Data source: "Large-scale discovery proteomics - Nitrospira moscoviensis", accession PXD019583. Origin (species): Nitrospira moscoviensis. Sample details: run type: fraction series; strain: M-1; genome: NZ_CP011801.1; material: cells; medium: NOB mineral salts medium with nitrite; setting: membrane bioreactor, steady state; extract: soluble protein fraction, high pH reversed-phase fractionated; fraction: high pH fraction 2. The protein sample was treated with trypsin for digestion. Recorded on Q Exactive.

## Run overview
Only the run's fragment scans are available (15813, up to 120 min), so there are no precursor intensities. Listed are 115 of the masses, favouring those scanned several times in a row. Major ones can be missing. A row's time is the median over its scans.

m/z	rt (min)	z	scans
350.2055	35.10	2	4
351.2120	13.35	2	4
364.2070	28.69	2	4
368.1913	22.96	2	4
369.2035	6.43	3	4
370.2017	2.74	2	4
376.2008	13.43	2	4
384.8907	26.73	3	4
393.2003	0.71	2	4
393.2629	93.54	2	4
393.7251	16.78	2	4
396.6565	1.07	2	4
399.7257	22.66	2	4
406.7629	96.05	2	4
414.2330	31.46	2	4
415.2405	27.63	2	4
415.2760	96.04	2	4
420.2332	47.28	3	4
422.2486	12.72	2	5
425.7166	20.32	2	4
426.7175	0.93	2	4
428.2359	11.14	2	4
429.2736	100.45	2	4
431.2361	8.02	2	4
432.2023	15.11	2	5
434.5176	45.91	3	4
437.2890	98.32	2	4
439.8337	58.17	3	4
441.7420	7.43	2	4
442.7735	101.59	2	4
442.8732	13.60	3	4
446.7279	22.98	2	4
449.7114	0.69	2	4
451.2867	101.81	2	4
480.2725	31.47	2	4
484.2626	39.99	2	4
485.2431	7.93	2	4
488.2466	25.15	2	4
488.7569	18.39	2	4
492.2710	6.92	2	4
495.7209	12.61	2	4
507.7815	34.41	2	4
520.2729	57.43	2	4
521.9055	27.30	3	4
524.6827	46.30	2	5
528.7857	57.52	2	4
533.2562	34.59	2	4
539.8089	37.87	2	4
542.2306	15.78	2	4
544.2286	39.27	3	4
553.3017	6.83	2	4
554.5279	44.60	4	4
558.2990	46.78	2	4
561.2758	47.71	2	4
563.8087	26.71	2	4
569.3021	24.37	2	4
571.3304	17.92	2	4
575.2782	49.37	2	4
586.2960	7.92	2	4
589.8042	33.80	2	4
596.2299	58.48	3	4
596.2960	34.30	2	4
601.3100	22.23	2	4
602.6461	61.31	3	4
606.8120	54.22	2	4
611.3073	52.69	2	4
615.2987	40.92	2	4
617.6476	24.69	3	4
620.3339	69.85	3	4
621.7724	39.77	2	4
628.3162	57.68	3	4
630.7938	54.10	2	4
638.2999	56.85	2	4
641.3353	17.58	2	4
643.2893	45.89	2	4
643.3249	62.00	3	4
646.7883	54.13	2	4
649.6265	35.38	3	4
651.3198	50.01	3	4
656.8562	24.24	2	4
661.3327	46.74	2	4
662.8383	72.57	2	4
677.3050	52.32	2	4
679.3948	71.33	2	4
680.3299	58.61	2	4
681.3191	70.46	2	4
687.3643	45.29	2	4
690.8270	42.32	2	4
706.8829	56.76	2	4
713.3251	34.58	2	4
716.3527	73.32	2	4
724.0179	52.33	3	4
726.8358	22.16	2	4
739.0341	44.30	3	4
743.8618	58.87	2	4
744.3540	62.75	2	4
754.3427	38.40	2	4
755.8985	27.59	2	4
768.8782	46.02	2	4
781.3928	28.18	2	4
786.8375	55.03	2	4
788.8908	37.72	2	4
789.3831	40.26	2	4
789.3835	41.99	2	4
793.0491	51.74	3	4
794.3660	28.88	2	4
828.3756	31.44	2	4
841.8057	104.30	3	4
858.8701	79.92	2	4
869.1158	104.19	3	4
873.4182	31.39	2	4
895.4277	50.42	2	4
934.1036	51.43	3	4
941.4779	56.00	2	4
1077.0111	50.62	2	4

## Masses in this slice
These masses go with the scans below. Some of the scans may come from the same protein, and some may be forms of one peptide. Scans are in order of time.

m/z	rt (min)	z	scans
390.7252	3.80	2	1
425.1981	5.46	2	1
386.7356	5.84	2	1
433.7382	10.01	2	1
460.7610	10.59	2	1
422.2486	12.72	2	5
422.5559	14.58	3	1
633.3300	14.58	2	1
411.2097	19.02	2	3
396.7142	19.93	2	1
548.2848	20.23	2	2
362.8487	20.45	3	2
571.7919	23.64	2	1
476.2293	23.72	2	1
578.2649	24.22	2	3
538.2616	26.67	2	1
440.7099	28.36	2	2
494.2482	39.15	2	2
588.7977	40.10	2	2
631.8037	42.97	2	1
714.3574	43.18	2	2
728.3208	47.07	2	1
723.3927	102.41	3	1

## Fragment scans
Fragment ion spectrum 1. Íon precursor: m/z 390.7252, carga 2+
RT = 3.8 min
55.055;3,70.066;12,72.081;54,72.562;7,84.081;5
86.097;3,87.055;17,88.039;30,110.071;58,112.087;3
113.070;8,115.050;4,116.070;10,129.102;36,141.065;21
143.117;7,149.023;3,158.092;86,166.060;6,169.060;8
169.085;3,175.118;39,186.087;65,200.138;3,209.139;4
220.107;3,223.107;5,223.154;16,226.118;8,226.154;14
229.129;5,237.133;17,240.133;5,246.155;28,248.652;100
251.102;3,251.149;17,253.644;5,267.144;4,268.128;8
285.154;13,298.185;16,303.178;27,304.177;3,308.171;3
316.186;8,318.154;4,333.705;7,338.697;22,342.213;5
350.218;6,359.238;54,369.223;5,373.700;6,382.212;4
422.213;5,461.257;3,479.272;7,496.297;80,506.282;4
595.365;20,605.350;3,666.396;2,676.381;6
Best candidate: NAVHIAR (0.99)
From: Pyruvate:ferredoxin oxidoreductase, beta subunit (porB, A0A0K2G8G1)
Marked peaks: 72.081 imm(V), 86.097 imm(L/I), 87.055 a1+, 110.071 imm(H), 112.087 imm(R-NH3), 158.092 a2+, 169.060 b2-NH3+, 175.118 y1+, 186.087 b2+, 209.139 internal VH-CO, 223.154 internal HI-CO, 229.129 y2-NH3+, 237.133 internal VH, 246.155 y2+, 248.652 y4++, 251.149 internal HI, 267.144 b3-H2O+, 268.128 b3-NH3+, 285.154 b3+, 298.185 y5++, 308.171 internal AVH, 333.705 y6++, 342.213 y3-NH3+, 350.218 internal VHI, 359.238 y3+, 382.212 precursor-NH3++, 422.213 b4+, 479.272 y4-NH3+, 496.297 y4+, 595.365 y5+, 666.396 y6+

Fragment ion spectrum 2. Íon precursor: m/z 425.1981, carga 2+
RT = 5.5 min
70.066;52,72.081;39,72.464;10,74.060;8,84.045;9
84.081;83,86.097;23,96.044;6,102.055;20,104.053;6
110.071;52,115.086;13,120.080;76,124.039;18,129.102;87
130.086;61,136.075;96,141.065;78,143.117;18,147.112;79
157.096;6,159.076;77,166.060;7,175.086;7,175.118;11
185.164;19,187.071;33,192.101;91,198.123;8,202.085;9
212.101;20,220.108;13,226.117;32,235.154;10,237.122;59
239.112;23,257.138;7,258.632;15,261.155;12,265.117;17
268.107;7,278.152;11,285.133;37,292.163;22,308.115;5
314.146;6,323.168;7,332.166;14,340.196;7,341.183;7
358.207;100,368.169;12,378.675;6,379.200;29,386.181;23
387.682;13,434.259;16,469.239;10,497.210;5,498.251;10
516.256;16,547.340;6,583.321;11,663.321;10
Best candidate: GEFHTMK (0.99)
From: Uncharacterized protein (NITMOv2_2235, A0A0K2GCG4)
Marked peaks: 74.060 imm(T), 84.045 imm(E-H2O), 84.081 imm(K-NH3), 102.055 imm(E), 104.053 imm(M), 110.071 imm(H), 120.080 imm(F), 129.102 y1-H2O+, 130.086 y1-NH3+, 147.112 y1+, 159.076 a2+, 187.071 b2+, 258.632 y4++, 278.152 y2+, 332.166 y5++, 368.169 internal FHT-H2O, 379.200 y3+, 386.181 internal FHT, 387.682 y6-H2O++, 498.251 y4-H2O+, 516.256 y4+, 663.321 y5+

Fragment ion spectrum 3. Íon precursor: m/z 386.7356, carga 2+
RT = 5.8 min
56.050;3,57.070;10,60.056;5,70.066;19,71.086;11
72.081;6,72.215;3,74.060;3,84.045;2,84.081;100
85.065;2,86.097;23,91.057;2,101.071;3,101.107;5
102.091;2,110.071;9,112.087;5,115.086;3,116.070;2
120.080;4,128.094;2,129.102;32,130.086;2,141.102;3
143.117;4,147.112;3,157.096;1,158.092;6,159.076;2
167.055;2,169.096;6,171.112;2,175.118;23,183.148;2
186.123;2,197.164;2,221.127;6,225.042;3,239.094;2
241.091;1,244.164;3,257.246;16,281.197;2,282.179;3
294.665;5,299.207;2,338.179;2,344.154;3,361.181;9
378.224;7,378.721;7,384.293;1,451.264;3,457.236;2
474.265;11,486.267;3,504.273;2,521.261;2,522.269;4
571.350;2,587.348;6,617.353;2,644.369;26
Best candidate: KGLIGER (0.99)
From: 4-hydroxy-tetrahydrodipicolinate reductase (dapB, A0A0K2G7A9)
Marked peaks: 84.045 imm(E-H2O), 84.081 imm(K-NH3), 86.097 imm(L/I), 101.107 a1+, 112.087 imm(R-NH3), 158.092 y1-NH3+, 169.096 b2-NH3+, 175.118 y1+, 186.123 b2+, 281.197 b3-H2O+, 282.179 b3-NH3+, 299.207 b3+, 344.154 y3-NH3+, 361.181 y3+, 378.224 precursor-NH3++, 457.236 y4-NH3+, 474.265 y4+, 587.348 y5+, 644.369 y6+

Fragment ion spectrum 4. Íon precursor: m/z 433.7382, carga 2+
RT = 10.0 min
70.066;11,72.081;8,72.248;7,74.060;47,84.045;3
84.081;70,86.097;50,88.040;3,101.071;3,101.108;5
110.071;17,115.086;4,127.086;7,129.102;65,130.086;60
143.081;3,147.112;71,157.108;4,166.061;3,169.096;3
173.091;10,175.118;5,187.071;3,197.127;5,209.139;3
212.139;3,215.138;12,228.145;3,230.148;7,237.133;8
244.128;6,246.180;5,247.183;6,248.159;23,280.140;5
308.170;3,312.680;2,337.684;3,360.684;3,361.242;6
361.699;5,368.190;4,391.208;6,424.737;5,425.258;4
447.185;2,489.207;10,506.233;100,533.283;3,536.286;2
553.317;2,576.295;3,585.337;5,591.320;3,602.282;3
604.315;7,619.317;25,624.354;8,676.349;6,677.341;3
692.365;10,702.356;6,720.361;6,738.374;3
Best candidate: RAYDLTK (0.99)
From: Uncharacterized protein (NITMOv2_2235, A0A0K2GCG4)
Marked peaks: 74.060 imm(T), 84.081 imm(K-NH3), 86.097 imm(L/I), 88.040 imm(D), 101.108 imm(K), 129.102 y1-H2O+, 130.086 y1-NH3+, 147.112 y1+, 197.127 internal LT-H2O, 215.138 internal LT, 228.145 b2+, 230.148 y2-H2O+, 248.159 y2+, 360.684 b6++, 361.242 y3+, 391.208 b3+, 424.737 precursor-H2O++, 489.207 b4-NH3+, 506.233 b4+, 591.320 a5+, 602.282 b5-NH3+, 619.317 b5+, 692.365 y6-H2O+, 702.356 b6-H2O+, 720.361 b6+

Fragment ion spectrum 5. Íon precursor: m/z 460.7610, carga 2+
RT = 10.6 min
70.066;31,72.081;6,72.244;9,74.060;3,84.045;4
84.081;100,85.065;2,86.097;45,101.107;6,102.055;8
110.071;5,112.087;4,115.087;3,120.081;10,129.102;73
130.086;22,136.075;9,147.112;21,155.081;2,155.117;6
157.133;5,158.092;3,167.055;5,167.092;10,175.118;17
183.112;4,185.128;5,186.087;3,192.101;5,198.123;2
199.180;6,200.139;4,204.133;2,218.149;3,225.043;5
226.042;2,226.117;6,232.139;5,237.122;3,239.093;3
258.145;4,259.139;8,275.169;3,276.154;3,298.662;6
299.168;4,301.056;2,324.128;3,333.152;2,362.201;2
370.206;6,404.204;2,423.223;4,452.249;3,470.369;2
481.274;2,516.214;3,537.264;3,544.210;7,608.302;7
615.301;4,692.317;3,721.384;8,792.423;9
Best candidate: KAIANFEK (0.99)
From: BrnT family toxin (NITMOv2_0932, A0A0K2G8R8)
Marked peaks: 84.045 imm(E-H2O), 84.081 imm(K-NH3), 86.097 imm(L/I), 101.107 a1+, 102.055 imm(E), 120.081 imm(F), 129.102 y1-H2O+, 130.086 y1-NH3+, 147.112 y1+, 183.112 b2-NH3+, 200.139 b2+, 258.145 y2-H2O+, 276.154 y2+, 299.168 internal IAN, 333.152 internal ANF, 370.206 internal AIAN, 423.223 y3+, 452.249 precursor-NH3++, 481.274 b5-NH3+, 537.264 y4+, 608.302 y5+, 721.384 y6+, 792.423 y7+

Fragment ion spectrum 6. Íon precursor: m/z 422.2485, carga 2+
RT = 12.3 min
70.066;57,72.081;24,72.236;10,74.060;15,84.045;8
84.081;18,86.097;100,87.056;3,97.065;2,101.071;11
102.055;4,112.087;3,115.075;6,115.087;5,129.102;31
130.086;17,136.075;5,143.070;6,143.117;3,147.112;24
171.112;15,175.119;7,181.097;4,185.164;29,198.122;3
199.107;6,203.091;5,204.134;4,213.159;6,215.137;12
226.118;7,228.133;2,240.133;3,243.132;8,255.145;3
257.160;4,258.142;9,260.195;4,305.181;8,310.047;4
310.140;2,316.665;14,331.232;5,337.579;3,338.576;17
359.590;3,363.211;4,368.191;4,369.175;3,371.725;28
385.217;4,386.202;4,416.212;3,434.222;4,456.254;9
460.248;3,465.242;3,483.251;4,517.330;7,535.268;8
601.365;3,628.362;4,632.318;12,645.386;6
Best candidate: TPQSVAIK (0.99)
From: Uncharacterized protein (NITMOv2_2235, A0A0K2GCG4)
Marked peaks: 70.066 imm(P), 72.081 imm(V), 74.060 a1+, 84.045 imm(Q-NH3), 84.081 imm(K-NH3), 86.097 imm(L/I), 101.071 imm(Q), 129.102 y1-H2O+, 130.086 y1-NH3+, 147.112 y1+, 171.112 a2+, 181.097 b2-H2O+, 198.122 internal PQ-CO, 199.107 b2+, 226.118 internal PQ, 240.133 internal SVA-H2O, 258.142 internal SVA, 260.195 y2+, 310.140 b3-NH3+, 331.232 y3+, 363.211 y7-NH3++, 371.725 y7++, 386.202 internal QSVA, 483.251 internal PQSVA, 517.330 y5+, 628.362 y6-NH3+, 645.386 y6+
Likely interfering peptide: LVPTETGK/2 at m/z 422.74, with 204.134 y2+, 213.159 b2+, 305.181 y3+, 434.222 y4+, 535.268 y5+, 632.318 y6+

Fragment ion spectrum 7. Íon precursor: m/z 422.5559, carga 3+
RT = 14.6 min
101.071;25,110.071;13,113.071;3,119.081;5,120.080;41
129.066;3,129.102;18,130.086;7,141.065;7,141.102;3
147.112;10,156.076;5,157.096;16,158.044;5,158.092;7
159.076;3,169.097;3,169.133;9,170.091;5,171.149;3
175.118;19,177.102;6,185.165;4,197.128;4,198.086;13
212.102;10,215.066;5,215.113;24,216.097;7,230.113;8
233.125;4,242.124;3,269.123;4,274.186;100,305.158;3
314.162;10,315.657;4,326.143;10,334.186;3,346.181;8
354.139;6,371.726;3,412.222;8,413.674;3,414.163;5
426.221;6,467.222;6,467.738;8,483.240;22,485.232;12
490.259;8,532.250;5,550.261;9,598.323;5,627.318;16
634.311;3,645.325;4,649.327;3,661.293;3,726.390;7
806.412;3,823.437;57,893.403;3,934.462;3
Best candidate: VGGTQPVHTDVR (0.99)
From: Sigma-54 dependent transcriptional regulator (NITMOv2_2895, A0A0K2GEB8)
Marked peaks: 101.071 imm(Q), 110.071 imm(H), 129.102 a2+, 141.065 internal GT-H2O, 157.096 b2+, 158.092 y1-NH3+, 159.076 internal GT, 169.133 internal PV-CO, 175.118 y1+, 197.128 internal PV, 198.086 internal GGT-H2O, 212.102 internal TQ-H2O, 216.097 internal GGT, 230.113 internal TQ, 274.186 y2+, 305.158 y5-H2O++, 314.162 y5++, 334.186 internal PVH, 354.139 internal HTD, 412.222 y7++, 467.738 y8-NH3++, 490.259 y4+, 550.261 internal PVHTD, 627.318 y5+, 649.327 internal PVHTDV, 726.390 y6+, 806.412 y7-NH3+, 823.437 y7+, 934.462 y8-NH3+

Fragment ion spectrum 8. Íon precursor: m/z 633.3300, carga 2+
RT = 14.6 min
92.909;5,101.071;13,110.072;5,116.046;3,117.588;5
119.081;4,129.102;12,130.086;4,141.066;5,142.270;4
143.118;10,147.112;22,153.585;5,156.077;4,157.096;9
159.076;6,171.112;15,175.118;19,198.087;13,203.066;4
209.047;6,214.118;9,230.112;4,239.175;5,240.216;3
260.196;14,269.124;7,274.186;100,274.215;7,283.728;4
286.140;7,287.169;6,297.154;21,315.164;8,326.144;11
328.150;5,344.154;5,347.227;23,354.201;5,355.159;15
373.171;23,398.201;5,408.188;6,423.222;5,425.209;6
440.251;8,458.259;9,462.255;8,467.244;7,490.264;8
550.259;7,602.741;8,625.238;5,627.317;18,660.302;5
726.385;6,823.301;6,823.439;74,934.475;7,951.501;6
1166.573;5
The same neutral mass as scan 7, at another charge and at about the same time. The peaks in common include scan 7's b2+, y1+, y2+, y4+, y5+, y6+ and y7+.
Best candidate: VGGTQPVHTDVR (0.99)
From: Sigma-54 dependent transcriptional regulator (NITMOv2_2895, A0A0K2GEB8)
Marked peaks: 101.071 imm(Q), 110.072 imm(H), 129.102 a2+, 141.066 internal GT-H2O, 157.096 b2+, 159.076 internal GT, 175.118 y1+, 214.118 b3+, 230.112 internal TQ, 274.186 y2+, 287.169 a4+, 297.154 b4-H2O+, 315.164 b4+, 344.154 internal GGTQ, 425.209 b5-H2O+, 467.244 y8-H2O++, 490.264 y4+, 550.259 internal PVHTD, 627.317 y5+, 726.385 y6+, 823.439 y7+, 934.475 y8-NH3+, 951.501 y8+

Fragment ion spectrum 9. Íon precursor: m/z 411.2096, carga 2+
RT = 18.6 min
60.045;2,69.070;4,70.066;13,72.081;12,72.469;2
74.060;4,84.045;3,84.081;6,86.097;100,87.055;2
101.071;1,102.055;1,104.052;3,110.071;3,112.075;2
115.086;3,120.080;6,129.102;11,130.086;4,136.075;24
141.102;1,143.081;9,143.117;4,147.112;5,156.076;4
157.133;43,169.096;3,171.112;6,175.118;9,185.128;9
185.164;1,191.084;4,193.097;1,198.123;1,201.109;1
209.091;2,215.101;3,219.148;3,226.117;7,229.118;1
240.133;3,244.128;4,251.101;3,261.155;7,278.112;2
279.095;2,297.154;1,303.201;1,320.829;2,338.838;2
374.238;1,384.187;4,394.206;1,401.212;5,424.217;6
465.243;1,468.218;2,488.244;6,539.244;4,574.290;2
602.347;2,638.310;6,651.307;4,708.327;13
Best candidate: IGYSPER (0.99)
From: UDP-glucose/GDP-mannose dehydrogenase family protein (NITMOv2_3370, A0A0K2GGL3)
Marked peaks: 60.045 imm(S), 70.066 imm(P), 84.045 imm(E-H2O), 86.097 imm(L/I), 102.055 imm(E), 136.075 imm(Y), 143.117 a2+, 171.112 b2+, 175.118 y1+, 251.101 internal YS, 384.187 y3-NH3+, 401.212 y3+, 488.244 y4+, 651.307 y5+, 708.327 y6+

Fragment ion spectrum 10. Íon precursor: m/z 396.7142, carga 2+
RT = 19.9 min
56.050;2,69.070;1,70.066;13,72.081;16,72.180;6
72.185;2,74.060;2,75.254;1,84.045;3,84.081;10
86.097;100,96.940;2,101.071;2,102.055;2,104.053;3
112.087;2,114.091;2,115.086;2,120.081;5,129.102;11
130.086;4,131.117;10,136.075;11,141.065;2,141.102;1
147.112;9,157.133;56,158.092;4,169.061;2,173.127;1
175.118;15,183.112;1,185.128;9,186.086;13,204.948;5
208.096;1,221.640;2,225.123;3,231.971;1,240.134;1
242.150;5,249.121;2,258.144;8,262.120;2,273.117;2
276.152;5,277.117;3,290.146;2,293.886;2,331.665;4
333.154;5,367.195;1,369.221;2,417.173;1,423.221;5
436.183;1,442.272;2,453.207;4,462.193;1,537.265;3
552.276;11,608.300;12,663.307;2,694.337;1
Against scan 5, the neutral mass is about 128.09 Da lighter. Recurring here: that scan's y1+, y2+, y3+, y4+ and y5+.
Best candidate: AIANFEK (0.98)
From: BrnT family toxin (NITMOv2_0932, A0A0K2G8R8)
Marked peaks: 84.045 imm(E-H2O), 84.081 imm(K-NH3), 86.097 imm(L/I), 102.055 imm(E), 120.081 imm(F), 129.102 y1-H2O+, 130.086 y1-NH3+, 147.112 y1+, 157.133 a2+, 158.092 internal AN-CO, 185.128 b2+, 186.086 internal AN, 249.121 internal FE-CO, 258.144 y2-H2O+, 276.152 y2+, 277.117 internal FE, 333.154 internal ANF, 423.221 y3+, 462.193 internal ANFE, 537.265 y4+, 608.300 y5+

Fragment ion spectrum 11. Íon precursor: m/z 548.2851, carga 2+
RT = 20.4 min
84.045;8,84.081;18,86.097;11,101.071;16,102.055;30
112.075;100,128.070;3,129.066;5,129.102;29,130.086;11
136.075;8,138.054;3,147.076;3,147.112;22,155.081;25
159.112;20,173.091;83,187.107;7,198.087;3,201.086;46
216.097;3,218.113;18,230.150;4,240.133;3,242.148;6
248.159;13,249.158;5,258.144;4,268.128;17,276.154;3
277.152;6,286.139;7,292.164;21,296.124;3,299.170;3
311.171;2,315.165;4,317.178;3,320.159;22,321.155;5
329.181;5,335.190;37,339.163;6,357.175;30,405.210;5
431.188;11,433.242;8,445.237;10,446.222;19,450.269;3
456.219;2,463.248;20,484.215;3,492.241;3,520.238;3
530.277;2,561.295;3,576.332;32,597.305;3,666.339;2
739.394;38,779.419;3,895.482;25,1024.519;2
Best candidate: AEK[Formyl]YLQSTK (0.90)
From: Glutamine synthetase (glnA, A0A0K2G9R8)
Marked peaks: 84.045 imm(E-H2O), 84.081 imm(K-NH3), 86.097 imm(L/I), 101.071 imm(Q), 102.055 imm(E), 129.102 y1-H2O+, 130.086 y1-NH3+, 136.075 imm(Y), 147.112 y1+, 173.091 a2+, 198.087 internal QS-H2O, 201.086 b2+, 216.097 internal QS, 230.150 y2-H2O+, 242.148 internal LQ, 248.159 y2+, 249.158 internal YL-CO, 258.144 internal EK[Formyl]-CO, 268.128 internal EK[Formyl]-H2O, 277.152 internal YL, 286.139 internal EK[Formyl], 292.164 internal K[Formyl]Y-CO, 317.178 y3-H2O+, 320.159 internal K[Formyl]Y, 329.181 a3+, 335.190 y3+, 339.163 b3-H2O+, 357.175 b3+, 405.210 internal YLQ, 433.242 internal K[Formyl]YL, 445.237 y4-H2O+, 446.222 y4-NH3+, 463.248 y4+, 492.241 a4+, 520.238 b4+, 576.332 y5+, 739.394 y6+, 895.482 y7+, 1024.519 y8+

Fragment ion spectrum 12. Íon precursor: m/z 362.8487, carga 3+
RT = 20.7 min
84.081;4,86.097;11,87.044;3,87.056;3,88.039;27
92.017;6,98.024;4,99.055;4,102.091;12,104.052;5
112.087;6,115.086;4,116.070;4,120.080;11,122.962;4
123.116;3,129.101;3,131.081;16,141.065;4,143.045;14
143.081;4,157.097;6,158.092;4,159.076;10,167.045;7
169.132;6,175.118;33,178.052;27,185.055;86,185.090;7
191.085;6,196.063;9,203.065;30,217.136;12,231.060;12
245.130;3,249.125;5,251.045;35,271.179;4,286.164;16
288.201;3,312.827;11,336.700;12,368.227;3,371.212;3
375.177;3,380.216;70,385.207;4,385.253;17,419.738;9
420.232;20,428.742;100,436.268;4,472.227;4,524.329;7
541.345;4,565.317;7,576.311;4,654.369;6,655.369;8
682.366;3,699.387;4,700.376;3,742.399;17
Best candidate: DDPSMRPIR (0.99)
From: Lipoprotein LPP20-like domain-containing protein (NITMOv2_3175, A0A0K2GFE9)
Marked peaks: 86.097 imm(L/I), 88.039 a1+, 104.052 imm(M), 112.087 imm(R-NH3), 157.097 internal PS-CO, 158.092 y1-NH3+, 175.118 y1+, 185.090 internal PS, 203.065 a2+, 231.060 b2+, 271.179 y4++, 286.164 y7+++, 288.201 y2+, 336.700 y5++, 368.227 y3-NH3+, 371.212 y6-H2O++, 375.177 internal SMR, 380.216 y6++, 385.253 y3+, 419.738 y7-H2O++, 420.232 y7-NH3++, 428.742 y7++, 472.227 internal PSMR, 524.329 y4-NH3+, 655.369 y5-NH3+, 682.366 internal PSMRPI, 742.399 y6-NH3+

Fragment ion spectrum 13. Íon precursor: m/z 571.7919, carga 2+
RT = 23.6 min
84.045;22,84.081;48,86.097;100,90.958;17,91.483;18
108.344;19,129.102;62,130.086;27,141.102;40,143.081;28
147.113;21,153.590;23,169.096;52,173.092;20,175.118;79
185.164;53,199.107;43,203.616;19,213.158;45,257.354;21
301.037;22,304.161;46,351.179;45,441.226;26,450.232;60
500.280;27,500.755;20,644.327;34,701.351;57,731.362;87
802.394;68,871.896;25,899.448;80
Best candidate: AATPASGSPLDR (0.99)
From: Putative Crossover junction endodeoxyribonuclease RusA (Modular protein) (NITMOv2_0960, A0A0K2G9X4)
Marked peaks: 86.097 imm(L/I), 141.102 internal PA-CO, 143.081 b2+, 169.096 internal PA, 173.092 internal AT, 175.118 y1+, 199.107 internal TP, 441.226 y9-H2O++, 450.232 y9++, 500.280 y4+, 500.755 y10++, 644.327 y6+, 731.362 y7+, 802.394 y8+, 899.448 y9+

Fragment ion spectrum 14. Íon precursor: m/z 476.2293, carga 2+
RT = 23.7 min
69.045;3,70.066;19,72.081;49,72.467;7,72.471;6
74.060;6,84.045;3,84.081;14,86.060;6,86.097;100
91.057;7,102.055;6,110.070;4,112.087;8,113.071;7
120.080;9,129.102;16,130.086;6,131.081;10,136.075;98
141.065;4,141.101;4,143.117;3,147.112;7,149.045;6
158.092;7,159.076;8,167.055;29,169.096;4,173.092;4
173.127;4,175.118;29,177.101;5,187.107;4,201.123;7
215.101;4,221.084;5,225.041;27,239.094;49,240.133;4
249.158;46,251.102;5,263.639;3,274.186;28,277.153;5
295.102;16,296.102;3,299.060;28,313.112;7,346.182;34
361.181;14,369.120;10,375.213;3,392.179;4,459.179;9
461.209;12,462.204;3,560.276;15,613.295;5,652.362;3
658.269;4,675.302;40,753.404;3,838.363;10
Best candidate: LYDVDGNR (0.99)
From: Glutamate-1-semialdehyde 2,1-aminomutase (hemL, A0A0K2GJ57)
Marked peaks: 72.081 imm(V), 86.097 imm(L/I), 112.087 imm(R-NH3), 136.075 imm(Y), 158.092 y1-NH3+, 175.118 y1+, 187.107 internal DV-CO, 215.101 internal DV, 249.158 a2+, 277.153 b2+, 346.182 y3+, 392.179 b3+, 461.209 y4+, 560.276 y5+, 658.269 y6-NH3+, 675.302 y6+, 838.363 y7+

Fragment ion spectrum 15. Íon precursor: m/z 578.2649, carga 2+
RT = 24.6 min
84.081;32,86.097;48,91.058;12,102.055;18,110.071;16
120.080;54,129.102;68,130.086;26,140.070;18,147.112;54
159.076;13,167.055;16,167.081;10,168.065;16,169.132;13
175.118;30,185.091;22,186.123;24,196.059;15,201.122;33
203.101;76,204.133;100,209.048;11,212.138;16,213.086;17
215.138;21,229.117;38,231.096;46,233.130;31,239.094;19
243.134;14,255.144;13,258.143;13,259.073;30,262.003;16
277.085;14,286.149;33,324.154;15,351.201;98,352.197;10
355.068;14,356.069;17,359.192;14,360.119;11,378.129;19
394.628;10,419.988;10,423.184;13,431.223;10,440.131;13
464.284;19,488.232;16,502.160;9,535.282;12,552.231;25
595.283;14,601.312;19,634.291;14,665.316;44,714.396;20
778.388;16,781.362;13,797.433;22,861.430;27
Best candidate: TEM[Oxidation]ILEM[Oxidation]EK (0.99)
From: Glutamine synthetase (glnA, A0A0K2G9R8)
Marked peaks: 84.081 imm(K-NH3), 86.097 imm(L/I), 102.055 imm(E), 129.102 y1-H2O+, 130.086 y1-NH3+, 147.112 y1+, 203.101 a2+, 213.086 b2-H2O+, 231.096 b2+, 258.143 y2-H2O+, 324.154 y5-H2O++, 359.192 y3-CH4SO+, 360.119 b3-H2O+, 378.129 b3+, 423.184 y3+, 488.232 y4-CH4SO+, 552.231 y4+, 601.312 y5-CH4SO+, 665.316 y5+, 714.396 y6-CH4SO+, 778.388 y6+, 861.430 y7-CH4SO+

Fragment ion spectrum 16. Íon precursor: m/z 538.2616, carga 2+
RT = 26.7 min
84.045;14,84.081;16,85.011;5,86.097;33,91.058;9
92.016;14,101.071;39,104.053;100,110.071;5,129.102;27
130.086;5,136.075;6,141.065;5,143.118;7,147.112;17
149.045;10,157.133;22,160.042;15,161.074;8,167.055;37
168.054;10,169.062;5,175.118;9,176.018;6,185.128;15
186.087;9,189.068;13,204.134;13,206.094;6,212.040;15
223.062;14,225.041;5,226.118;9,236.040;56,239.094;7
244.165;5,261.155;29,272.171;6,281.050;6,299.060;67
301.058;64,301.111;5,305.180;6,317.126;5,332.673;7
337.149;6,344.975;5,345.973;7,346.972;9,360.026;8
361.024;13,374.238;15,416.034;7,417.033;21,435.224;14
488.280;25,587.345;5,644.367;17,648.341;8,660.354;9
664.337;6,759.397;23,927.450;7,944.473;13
Best candidate: MGQDGVNLGGK (0.99)
From: Glutamine synthetase (glnA, A0A0K2G9R8)
Marked peaks: 84.045 imm(Q-NH3), 84.081 imm(K-NH3), 86.097 imm(L/I), 101.071 imm(Q), 104.053 imm(M), 129.102 y1-H2O+, 130.086 y1-NH3+, 147.112 y1+, 161.074 a2+, 189.068 b2+, 204.134 y2+, 261.155 y3+, 301.111 internal GQD, 317.126 b3+, 374.238 y4+, 435.224 y9-H2O++, 488.280 y5+, 587.345 y6+, 644.367 y7+, 759.397 y8+, 927.450 y10-NH3+, 944.473 y10+

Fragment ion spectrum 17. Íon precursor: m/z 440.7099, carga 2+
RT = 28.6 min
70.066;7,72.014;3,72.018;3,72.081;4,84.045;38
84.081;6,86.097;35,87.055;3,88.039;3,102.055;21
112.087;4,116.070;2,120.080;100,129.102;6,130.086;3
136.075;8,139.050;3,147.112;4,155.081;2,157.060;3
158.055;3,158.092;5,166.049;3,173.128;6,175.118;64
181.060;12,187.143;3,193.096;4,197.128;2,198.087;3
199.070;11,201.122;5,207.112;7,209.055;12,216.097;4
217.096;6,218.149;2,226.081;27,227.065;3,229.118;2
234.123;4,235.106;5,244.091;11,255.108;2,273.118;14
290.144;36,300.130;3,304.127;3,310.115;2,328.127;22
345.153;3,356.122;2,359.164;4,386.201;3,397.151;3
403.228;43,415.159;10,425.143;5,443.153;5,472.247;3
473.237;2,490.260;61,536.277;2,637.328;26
Best candidate: ENFSIDR (0.99)
From: Molybdopterin synthase catalytic subunit (NITMOv2_1438, A0A0K2GA93)
Marked peaks: 84.045 imm(E-H2O), 86.097 imm(L/I), 87.055 imm(N), 88.039 imm(D), 102.055 a1+, 112.087 imm(R-NH3), 120.080 imm(F), 158.092 y1-NH3+, 173.128 internal SI-CO, 175.118 y1+, 201.122 internal SI, 207.112 internal FS-CO, 216.097 a2+, 217.096 internal FS-H2O, 226.081 b2-H2O+, 227.065 b2-NH3+, 229.118 internal ID, 235.106 internal FS, 244.091 b2+, 273.118 y2-NH3+, 290.144 y2+, 386.201 y3-NH3+, 403.228 y3+, 472.247 y4-H2O+, 473.237 y4-NH3+, 490.260 y4+, 637.328 y5+

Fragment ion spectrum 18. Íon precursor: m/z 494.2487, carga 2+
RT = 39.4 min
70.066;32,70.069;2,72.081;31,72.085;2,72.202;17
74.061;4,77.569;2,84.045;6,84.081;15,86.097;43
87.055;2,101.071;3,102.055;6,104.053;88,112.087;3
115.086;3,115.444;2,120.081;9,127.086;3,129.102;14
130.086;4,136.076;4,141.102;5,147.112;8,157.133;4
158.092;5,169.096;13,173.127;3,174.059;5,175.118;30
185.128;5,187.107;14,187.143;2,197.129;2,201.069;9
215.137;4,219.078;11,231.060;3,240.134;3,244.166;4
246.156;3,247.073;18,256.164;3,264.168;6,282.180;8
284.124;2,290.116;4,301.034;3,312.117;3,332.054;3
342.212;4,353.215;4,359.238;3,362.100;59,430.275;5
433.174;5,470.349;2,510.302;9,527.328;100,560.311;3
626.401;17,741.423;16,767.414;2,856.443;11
Best candidate: MDDVPALAR (0.99)
From: Sigma-54 dependent transcriptional regulator (NITMOv2_2895, A0A0K2GEB8)
Marked peaks: 70.066 imm(P), 72.081 imm(V), 86.097 imm(L/I), 104.053 imm(M), 112.087 imm(R-NH3), 141.102 internal PA-CO, 157.133 internal AL-CO, 158.092 y1-NH3+, 169.096 internal PA, 175.118 y1+, 185.128 internal AL, 197.129 internal VP, 219.078 a2+, 231.060 internal DD, 246.156 y2+, 247.073 b2+, 256.164 internal ALA, 264.168 y5++, 282.180 internal PAL, 342.212 y3-NH3+, 353.215 internal PALA, 359.238 y3+, 362.100 b3+, 430.275 y4+, 510.302 y5-NH3+, 527.328 y5+, 626.401 y6+, 741.423 y7+, 856.443 y8+

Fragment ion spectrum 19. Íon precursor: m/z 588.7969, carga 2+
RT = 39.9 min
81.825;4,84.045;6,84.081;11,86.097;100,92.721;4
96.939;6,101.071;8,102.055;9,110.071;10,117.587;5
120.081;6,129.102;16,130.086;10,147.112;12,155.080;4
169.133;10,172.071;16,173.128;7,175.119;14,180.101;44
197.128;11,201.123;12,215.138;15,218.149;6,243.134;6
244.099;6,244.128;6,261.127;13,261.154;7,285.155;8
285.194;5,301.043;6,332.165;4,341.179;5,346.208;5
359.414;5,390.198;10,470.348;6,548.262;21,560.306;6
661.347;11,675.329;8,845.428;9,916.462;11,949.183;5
Best candidate: LM[Oxidation]AGLDGIENK (0.99)
From: Glutamine synthetase (glnA, A0A0K2G9R8)
Marked peaks: 84.045 imm(E-H2O), 84.081 imm(K-NH3), 86.097 imm(L/I), 102.055 imm(E), 129.102 y1-H2O+, 130.086 y1-NH3+, 147.112 y1+, 197.128 b2-CH4SO+, 244.128 y2-NH3+, 261.127 b2+, 261.154 y2+, 332.165 b3+, 390.198 y3+, 560.306 y5+, 675.329 y6+, 845.428 y8+, 916.462 b9+

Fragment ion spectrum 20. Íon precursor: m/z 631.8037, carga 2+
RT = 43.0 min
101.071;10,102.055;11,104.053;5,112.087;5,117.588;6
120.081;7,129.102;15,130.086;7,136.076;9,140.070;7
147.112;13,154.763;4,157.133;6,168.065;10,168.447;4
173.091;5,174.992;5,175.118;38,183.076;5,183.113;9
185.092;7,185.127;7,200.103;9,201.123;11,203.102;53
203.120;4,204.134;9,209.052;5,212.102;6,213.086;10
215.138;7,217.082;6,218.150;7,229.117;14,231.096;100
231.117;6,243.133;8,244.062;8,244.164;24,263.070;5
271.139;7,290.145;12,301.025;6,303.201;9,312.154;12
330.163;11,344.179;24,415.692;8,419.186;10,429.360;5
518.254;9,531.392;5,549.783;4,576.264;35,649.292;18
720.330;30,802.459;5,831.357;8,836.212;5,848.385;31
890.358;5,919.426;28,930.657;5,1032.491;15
Best candidate: TELAQAMVEDR (0.99)
From: aldehyde dehydrogenase (NAD(+)) (NITMOv2_4411, A0A0K2GIL8)
Marked peaks: 101.071 imm(Q), 102.055 imm(E), 104.053 imm(M), 112.087 imm(R-NH3), 157.133 internal LA-CO, 175.118 y1+, 185.127 internal LA, 200.103 internal AQ, 201.123 internal VE-CO, 203.102 a2+, 203.120 internal MV-CO, 213.086 b2-H2O+, 215.138 internal EL-CO, 229.117 internal VE, 231.096 b2+, 231.117 internal MV, 243.133 internal EL, 271.139 internal AQA, 290.145 y2+, 344.179 b3+, 415.692 y7-H2O++, 419.186 y3+, 518.254 y4+, 649.292 y5+, 720.330 y6+, 831.357 y7-NH3+, 848.385 y7+, 919.426 y8+

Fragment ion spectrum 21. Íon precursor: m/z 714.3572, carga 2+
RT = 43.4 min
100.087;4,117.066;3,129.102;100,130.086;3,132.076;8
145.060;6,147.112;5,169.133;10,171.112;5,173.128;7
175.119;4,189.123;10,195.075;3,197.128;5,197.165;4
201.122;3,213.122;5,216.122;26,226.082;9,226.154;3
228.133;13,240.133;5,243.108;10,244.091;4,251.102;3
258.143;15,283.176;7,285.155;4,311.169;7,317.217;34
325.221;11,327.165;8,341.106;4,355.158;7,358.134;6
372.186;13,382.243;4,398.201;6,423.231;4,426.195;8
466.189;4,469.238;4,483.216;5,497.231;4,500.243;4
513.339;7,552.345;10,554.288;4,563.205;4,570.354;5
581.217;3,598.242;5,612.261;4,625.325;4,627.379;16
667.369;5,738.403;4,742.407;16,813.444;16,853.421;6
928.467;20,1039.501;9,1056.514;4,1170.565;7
Best candidate: SGLNQDAN[Deamidated]GGPVKLG (0.99)
From: Uncharacterized protein (NITMOv2_2235, A0A0K2GCG4)
Marked peaks: 117.066 a2+, 145.060 b2+, 171.112 y2-H2O+, 189.123 y2+, 240.133 b3-H2O+, 244.091 internal AN[Deamidated]G, 258.143 b3+, 285.155 internal GLN, 311.169 internal GGPV, 317.217 y3+, 325.221 internal PVK, 355.158 b4-NH3+, 358.134 internal NQD, 372.186 b4+, 382.243 internal GPVK, 483.216 b5-NH3+, 500.243 b5+, 513.339 y5+, 570.354 y6+, 598.242 b6-NH3+, 627.379 y7+, 742.407 y8+, 813.444 y9+, 928.467 y10+, 1039.501 y11-NH3+, 1056.514 y11+, 1170.565 y12+

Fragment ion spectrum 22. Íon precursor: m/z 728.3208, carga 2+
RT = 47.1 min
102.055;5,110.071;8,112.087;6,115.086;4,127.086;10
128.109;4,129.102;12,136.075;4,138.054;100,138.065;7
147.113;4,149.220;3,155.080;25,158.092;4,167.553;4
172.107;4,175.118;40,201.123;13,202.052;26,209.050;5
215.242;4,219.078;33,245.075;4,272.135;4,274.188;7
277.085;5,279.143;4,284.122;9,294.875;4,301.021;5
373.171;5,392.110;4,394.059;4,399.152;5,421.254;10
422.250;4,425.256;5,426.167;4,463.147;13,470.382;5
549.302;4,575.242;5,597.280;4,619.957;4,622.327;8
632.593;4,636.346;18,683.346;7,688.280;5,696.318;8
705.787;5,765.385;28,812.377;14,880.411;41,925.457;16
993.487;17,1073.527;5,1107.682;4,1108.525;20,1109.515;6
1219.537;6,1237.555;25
Best candidate: AM[Oxidation]EDIDESQFVR (0.99)
From: Molybdopterin synthase catalytic subunit (NITMOv2_1438, A0A0K2GA93)
Marked peaks: 102.055 imm(E), 112.087 imm(R-NH3), 155.080 b2-CH4SO+, 158.092 y1-NH3+, 175.118 y1+, 219.078 b2+, 274.188 y2+, 284.122 b3-CH4SO+, 392.110 internal M[Oxidation]ED, 399.152 b4-CH4SO+, 421.254 y3+, 463.147 b4+, 636.346 y5+, 696.318 precursor-CH4SO++, 765.385 y6+, 880.411 y7+, 993.487 y8+, 1108.525 y9+, 1237.555 y10+

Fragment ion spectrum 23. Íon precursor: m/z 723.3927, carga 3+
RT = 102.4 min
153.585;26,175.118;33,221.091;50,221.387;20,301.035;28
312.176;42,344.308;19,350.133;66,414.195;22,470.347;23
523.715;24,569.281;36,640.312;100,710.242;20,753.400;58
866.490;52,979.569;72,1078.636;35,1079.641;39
Best candidate: YGEITIGENIVLIIAGAEHR (0.99)
From: Molybdopterin synthase catalytic subunit (NITMOv2_1438, A0A0K2GA93)
Marked peaks: 175.118 y1+, 221.091 b2+, 312.176 y2+, 350.133 b3+, 414.195 internal IGEN, 569.281 y5+, 640.312 y6+, 753.400 y7+, 866.490 y8+, 979.569 y9+, 1078.636 y10+, 1079.641 y10+ isotope

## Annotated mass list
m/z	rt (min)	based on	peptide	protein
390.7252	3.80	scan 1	NAVHIAR	porB
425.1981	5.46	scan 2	GEFHTMK	Uncharacterized protein (A0A0K2GCG4)
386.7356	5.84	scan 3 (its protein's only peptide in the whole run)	KGLIGER	dapB (rests on one peptide)
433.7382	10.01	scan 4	RAYDLTK	Uncharacterized protein (A0A0K2GCG4)
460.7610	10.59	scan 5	KAIANFEK	BrnT family toxin (A0A0K2G8R8)
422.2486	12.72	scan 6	TPQSVAIK	Uncharacterized protein (A0A0K2GCG4)
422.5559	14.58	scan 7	VGGTQPVHTDVR	Sigma-54 dependent transcriptional regulator (A0A0K2GEB8)
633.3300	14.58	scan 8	VGGTQPVHTDVR	Sigma-54 dependent transcriptional regulator (A0A0K2GEB8)
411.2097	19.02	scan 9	IGYSPER	UDP-glucose/GDP-mannose dehydrogenase family protein (A0A0K2GGL3)
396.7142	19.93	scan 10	AIANFEK	BrnT family toxin (A0A0K2G8R8)
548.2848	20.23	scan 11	AEK[Formyl]YLQSTK	glnA
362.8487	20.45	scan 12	DDPSMRPIR	Lipoprotein LPP20-like domain-containing protein (A0A0K2GFE9)
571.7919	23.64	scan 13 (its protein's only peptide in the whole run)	AATPASGSPLDR	Putative Crossover junction endodeoxyribonuclease RusA (Modular protein) (A0A0K2G9X4) (rests on one peptide)
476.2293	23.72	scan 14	LYDVDGNR	hemL
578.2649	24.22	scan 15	TEM[Oxidation]ILEM[Oxidation]EK	glnA
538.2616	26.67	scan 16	MGQDGVNLGGK	glnA
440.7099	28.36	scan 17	ENFSIDR	Molybdopterin synthase catalytic subunit (A0A0K2GA93)
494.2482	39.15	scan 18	MDDVPALAR	Sigma-54 dependent transcriptional regulator (A0A0K2GEB8)
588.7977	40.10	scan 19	LM[Oxidation]AGLDGIENK	glnA
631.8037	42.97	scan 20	TELAQAMVEDR	aldehyde dehydrogenase (NAD(+)) (A0A0K2GIL8)
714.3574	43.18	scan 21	SGLNQDAN[Deamidated]GGPVKLG	Uncharacterized protein (A0A0K2GCG4)
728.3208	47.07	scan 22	AM[Oxidation]EDIDESQFVR	Molybdopterin synthase catalytic subunit (A0A0K2GA93)
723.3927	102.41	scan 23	YGEITIGENIVLIIAGAEHR	Molybdopterin synthase catalytic subunit (A0A0K2GA93)

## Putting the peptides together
- Scans 2, 4, 6 and 21: 4 peptides of Uncharacterized protein (NITMOv2_2235, A0A0K2GCG4). These scans cover residues 64-78, 102-108 and 127-141 of its 141 residues.
- Scans 5 and 10: 2 peptides of BrnT family toxin (NITMOv2_0932, A0A0K2G8R8). These scans cover residues 20-27 of its 108 residues.
- Scans 7, 8 and 18: 2 peptides of Sigma-54 dependent transcriptional regulator (NITMOv2_2895, A0A0K2GEB8). These scans cover residues 278-289 and 329-337 of its 478 residues.
- Scans 11, 15, 16 and 19: 4 peptides of Glutamine synthetase (glnA, A0A0K2G9R8). These scans cover residues 112-120, 161-171, 192-200 and 375-385 of its 469 residues.
- Scans 17, 22 and 23: 3 peptides of Molybdopterin synthase catalytic subunit (NITMOv2_1438, A0A0K2GA93). These scans cover residues 112-123, 127-133 and 202-221 of its 258 residues.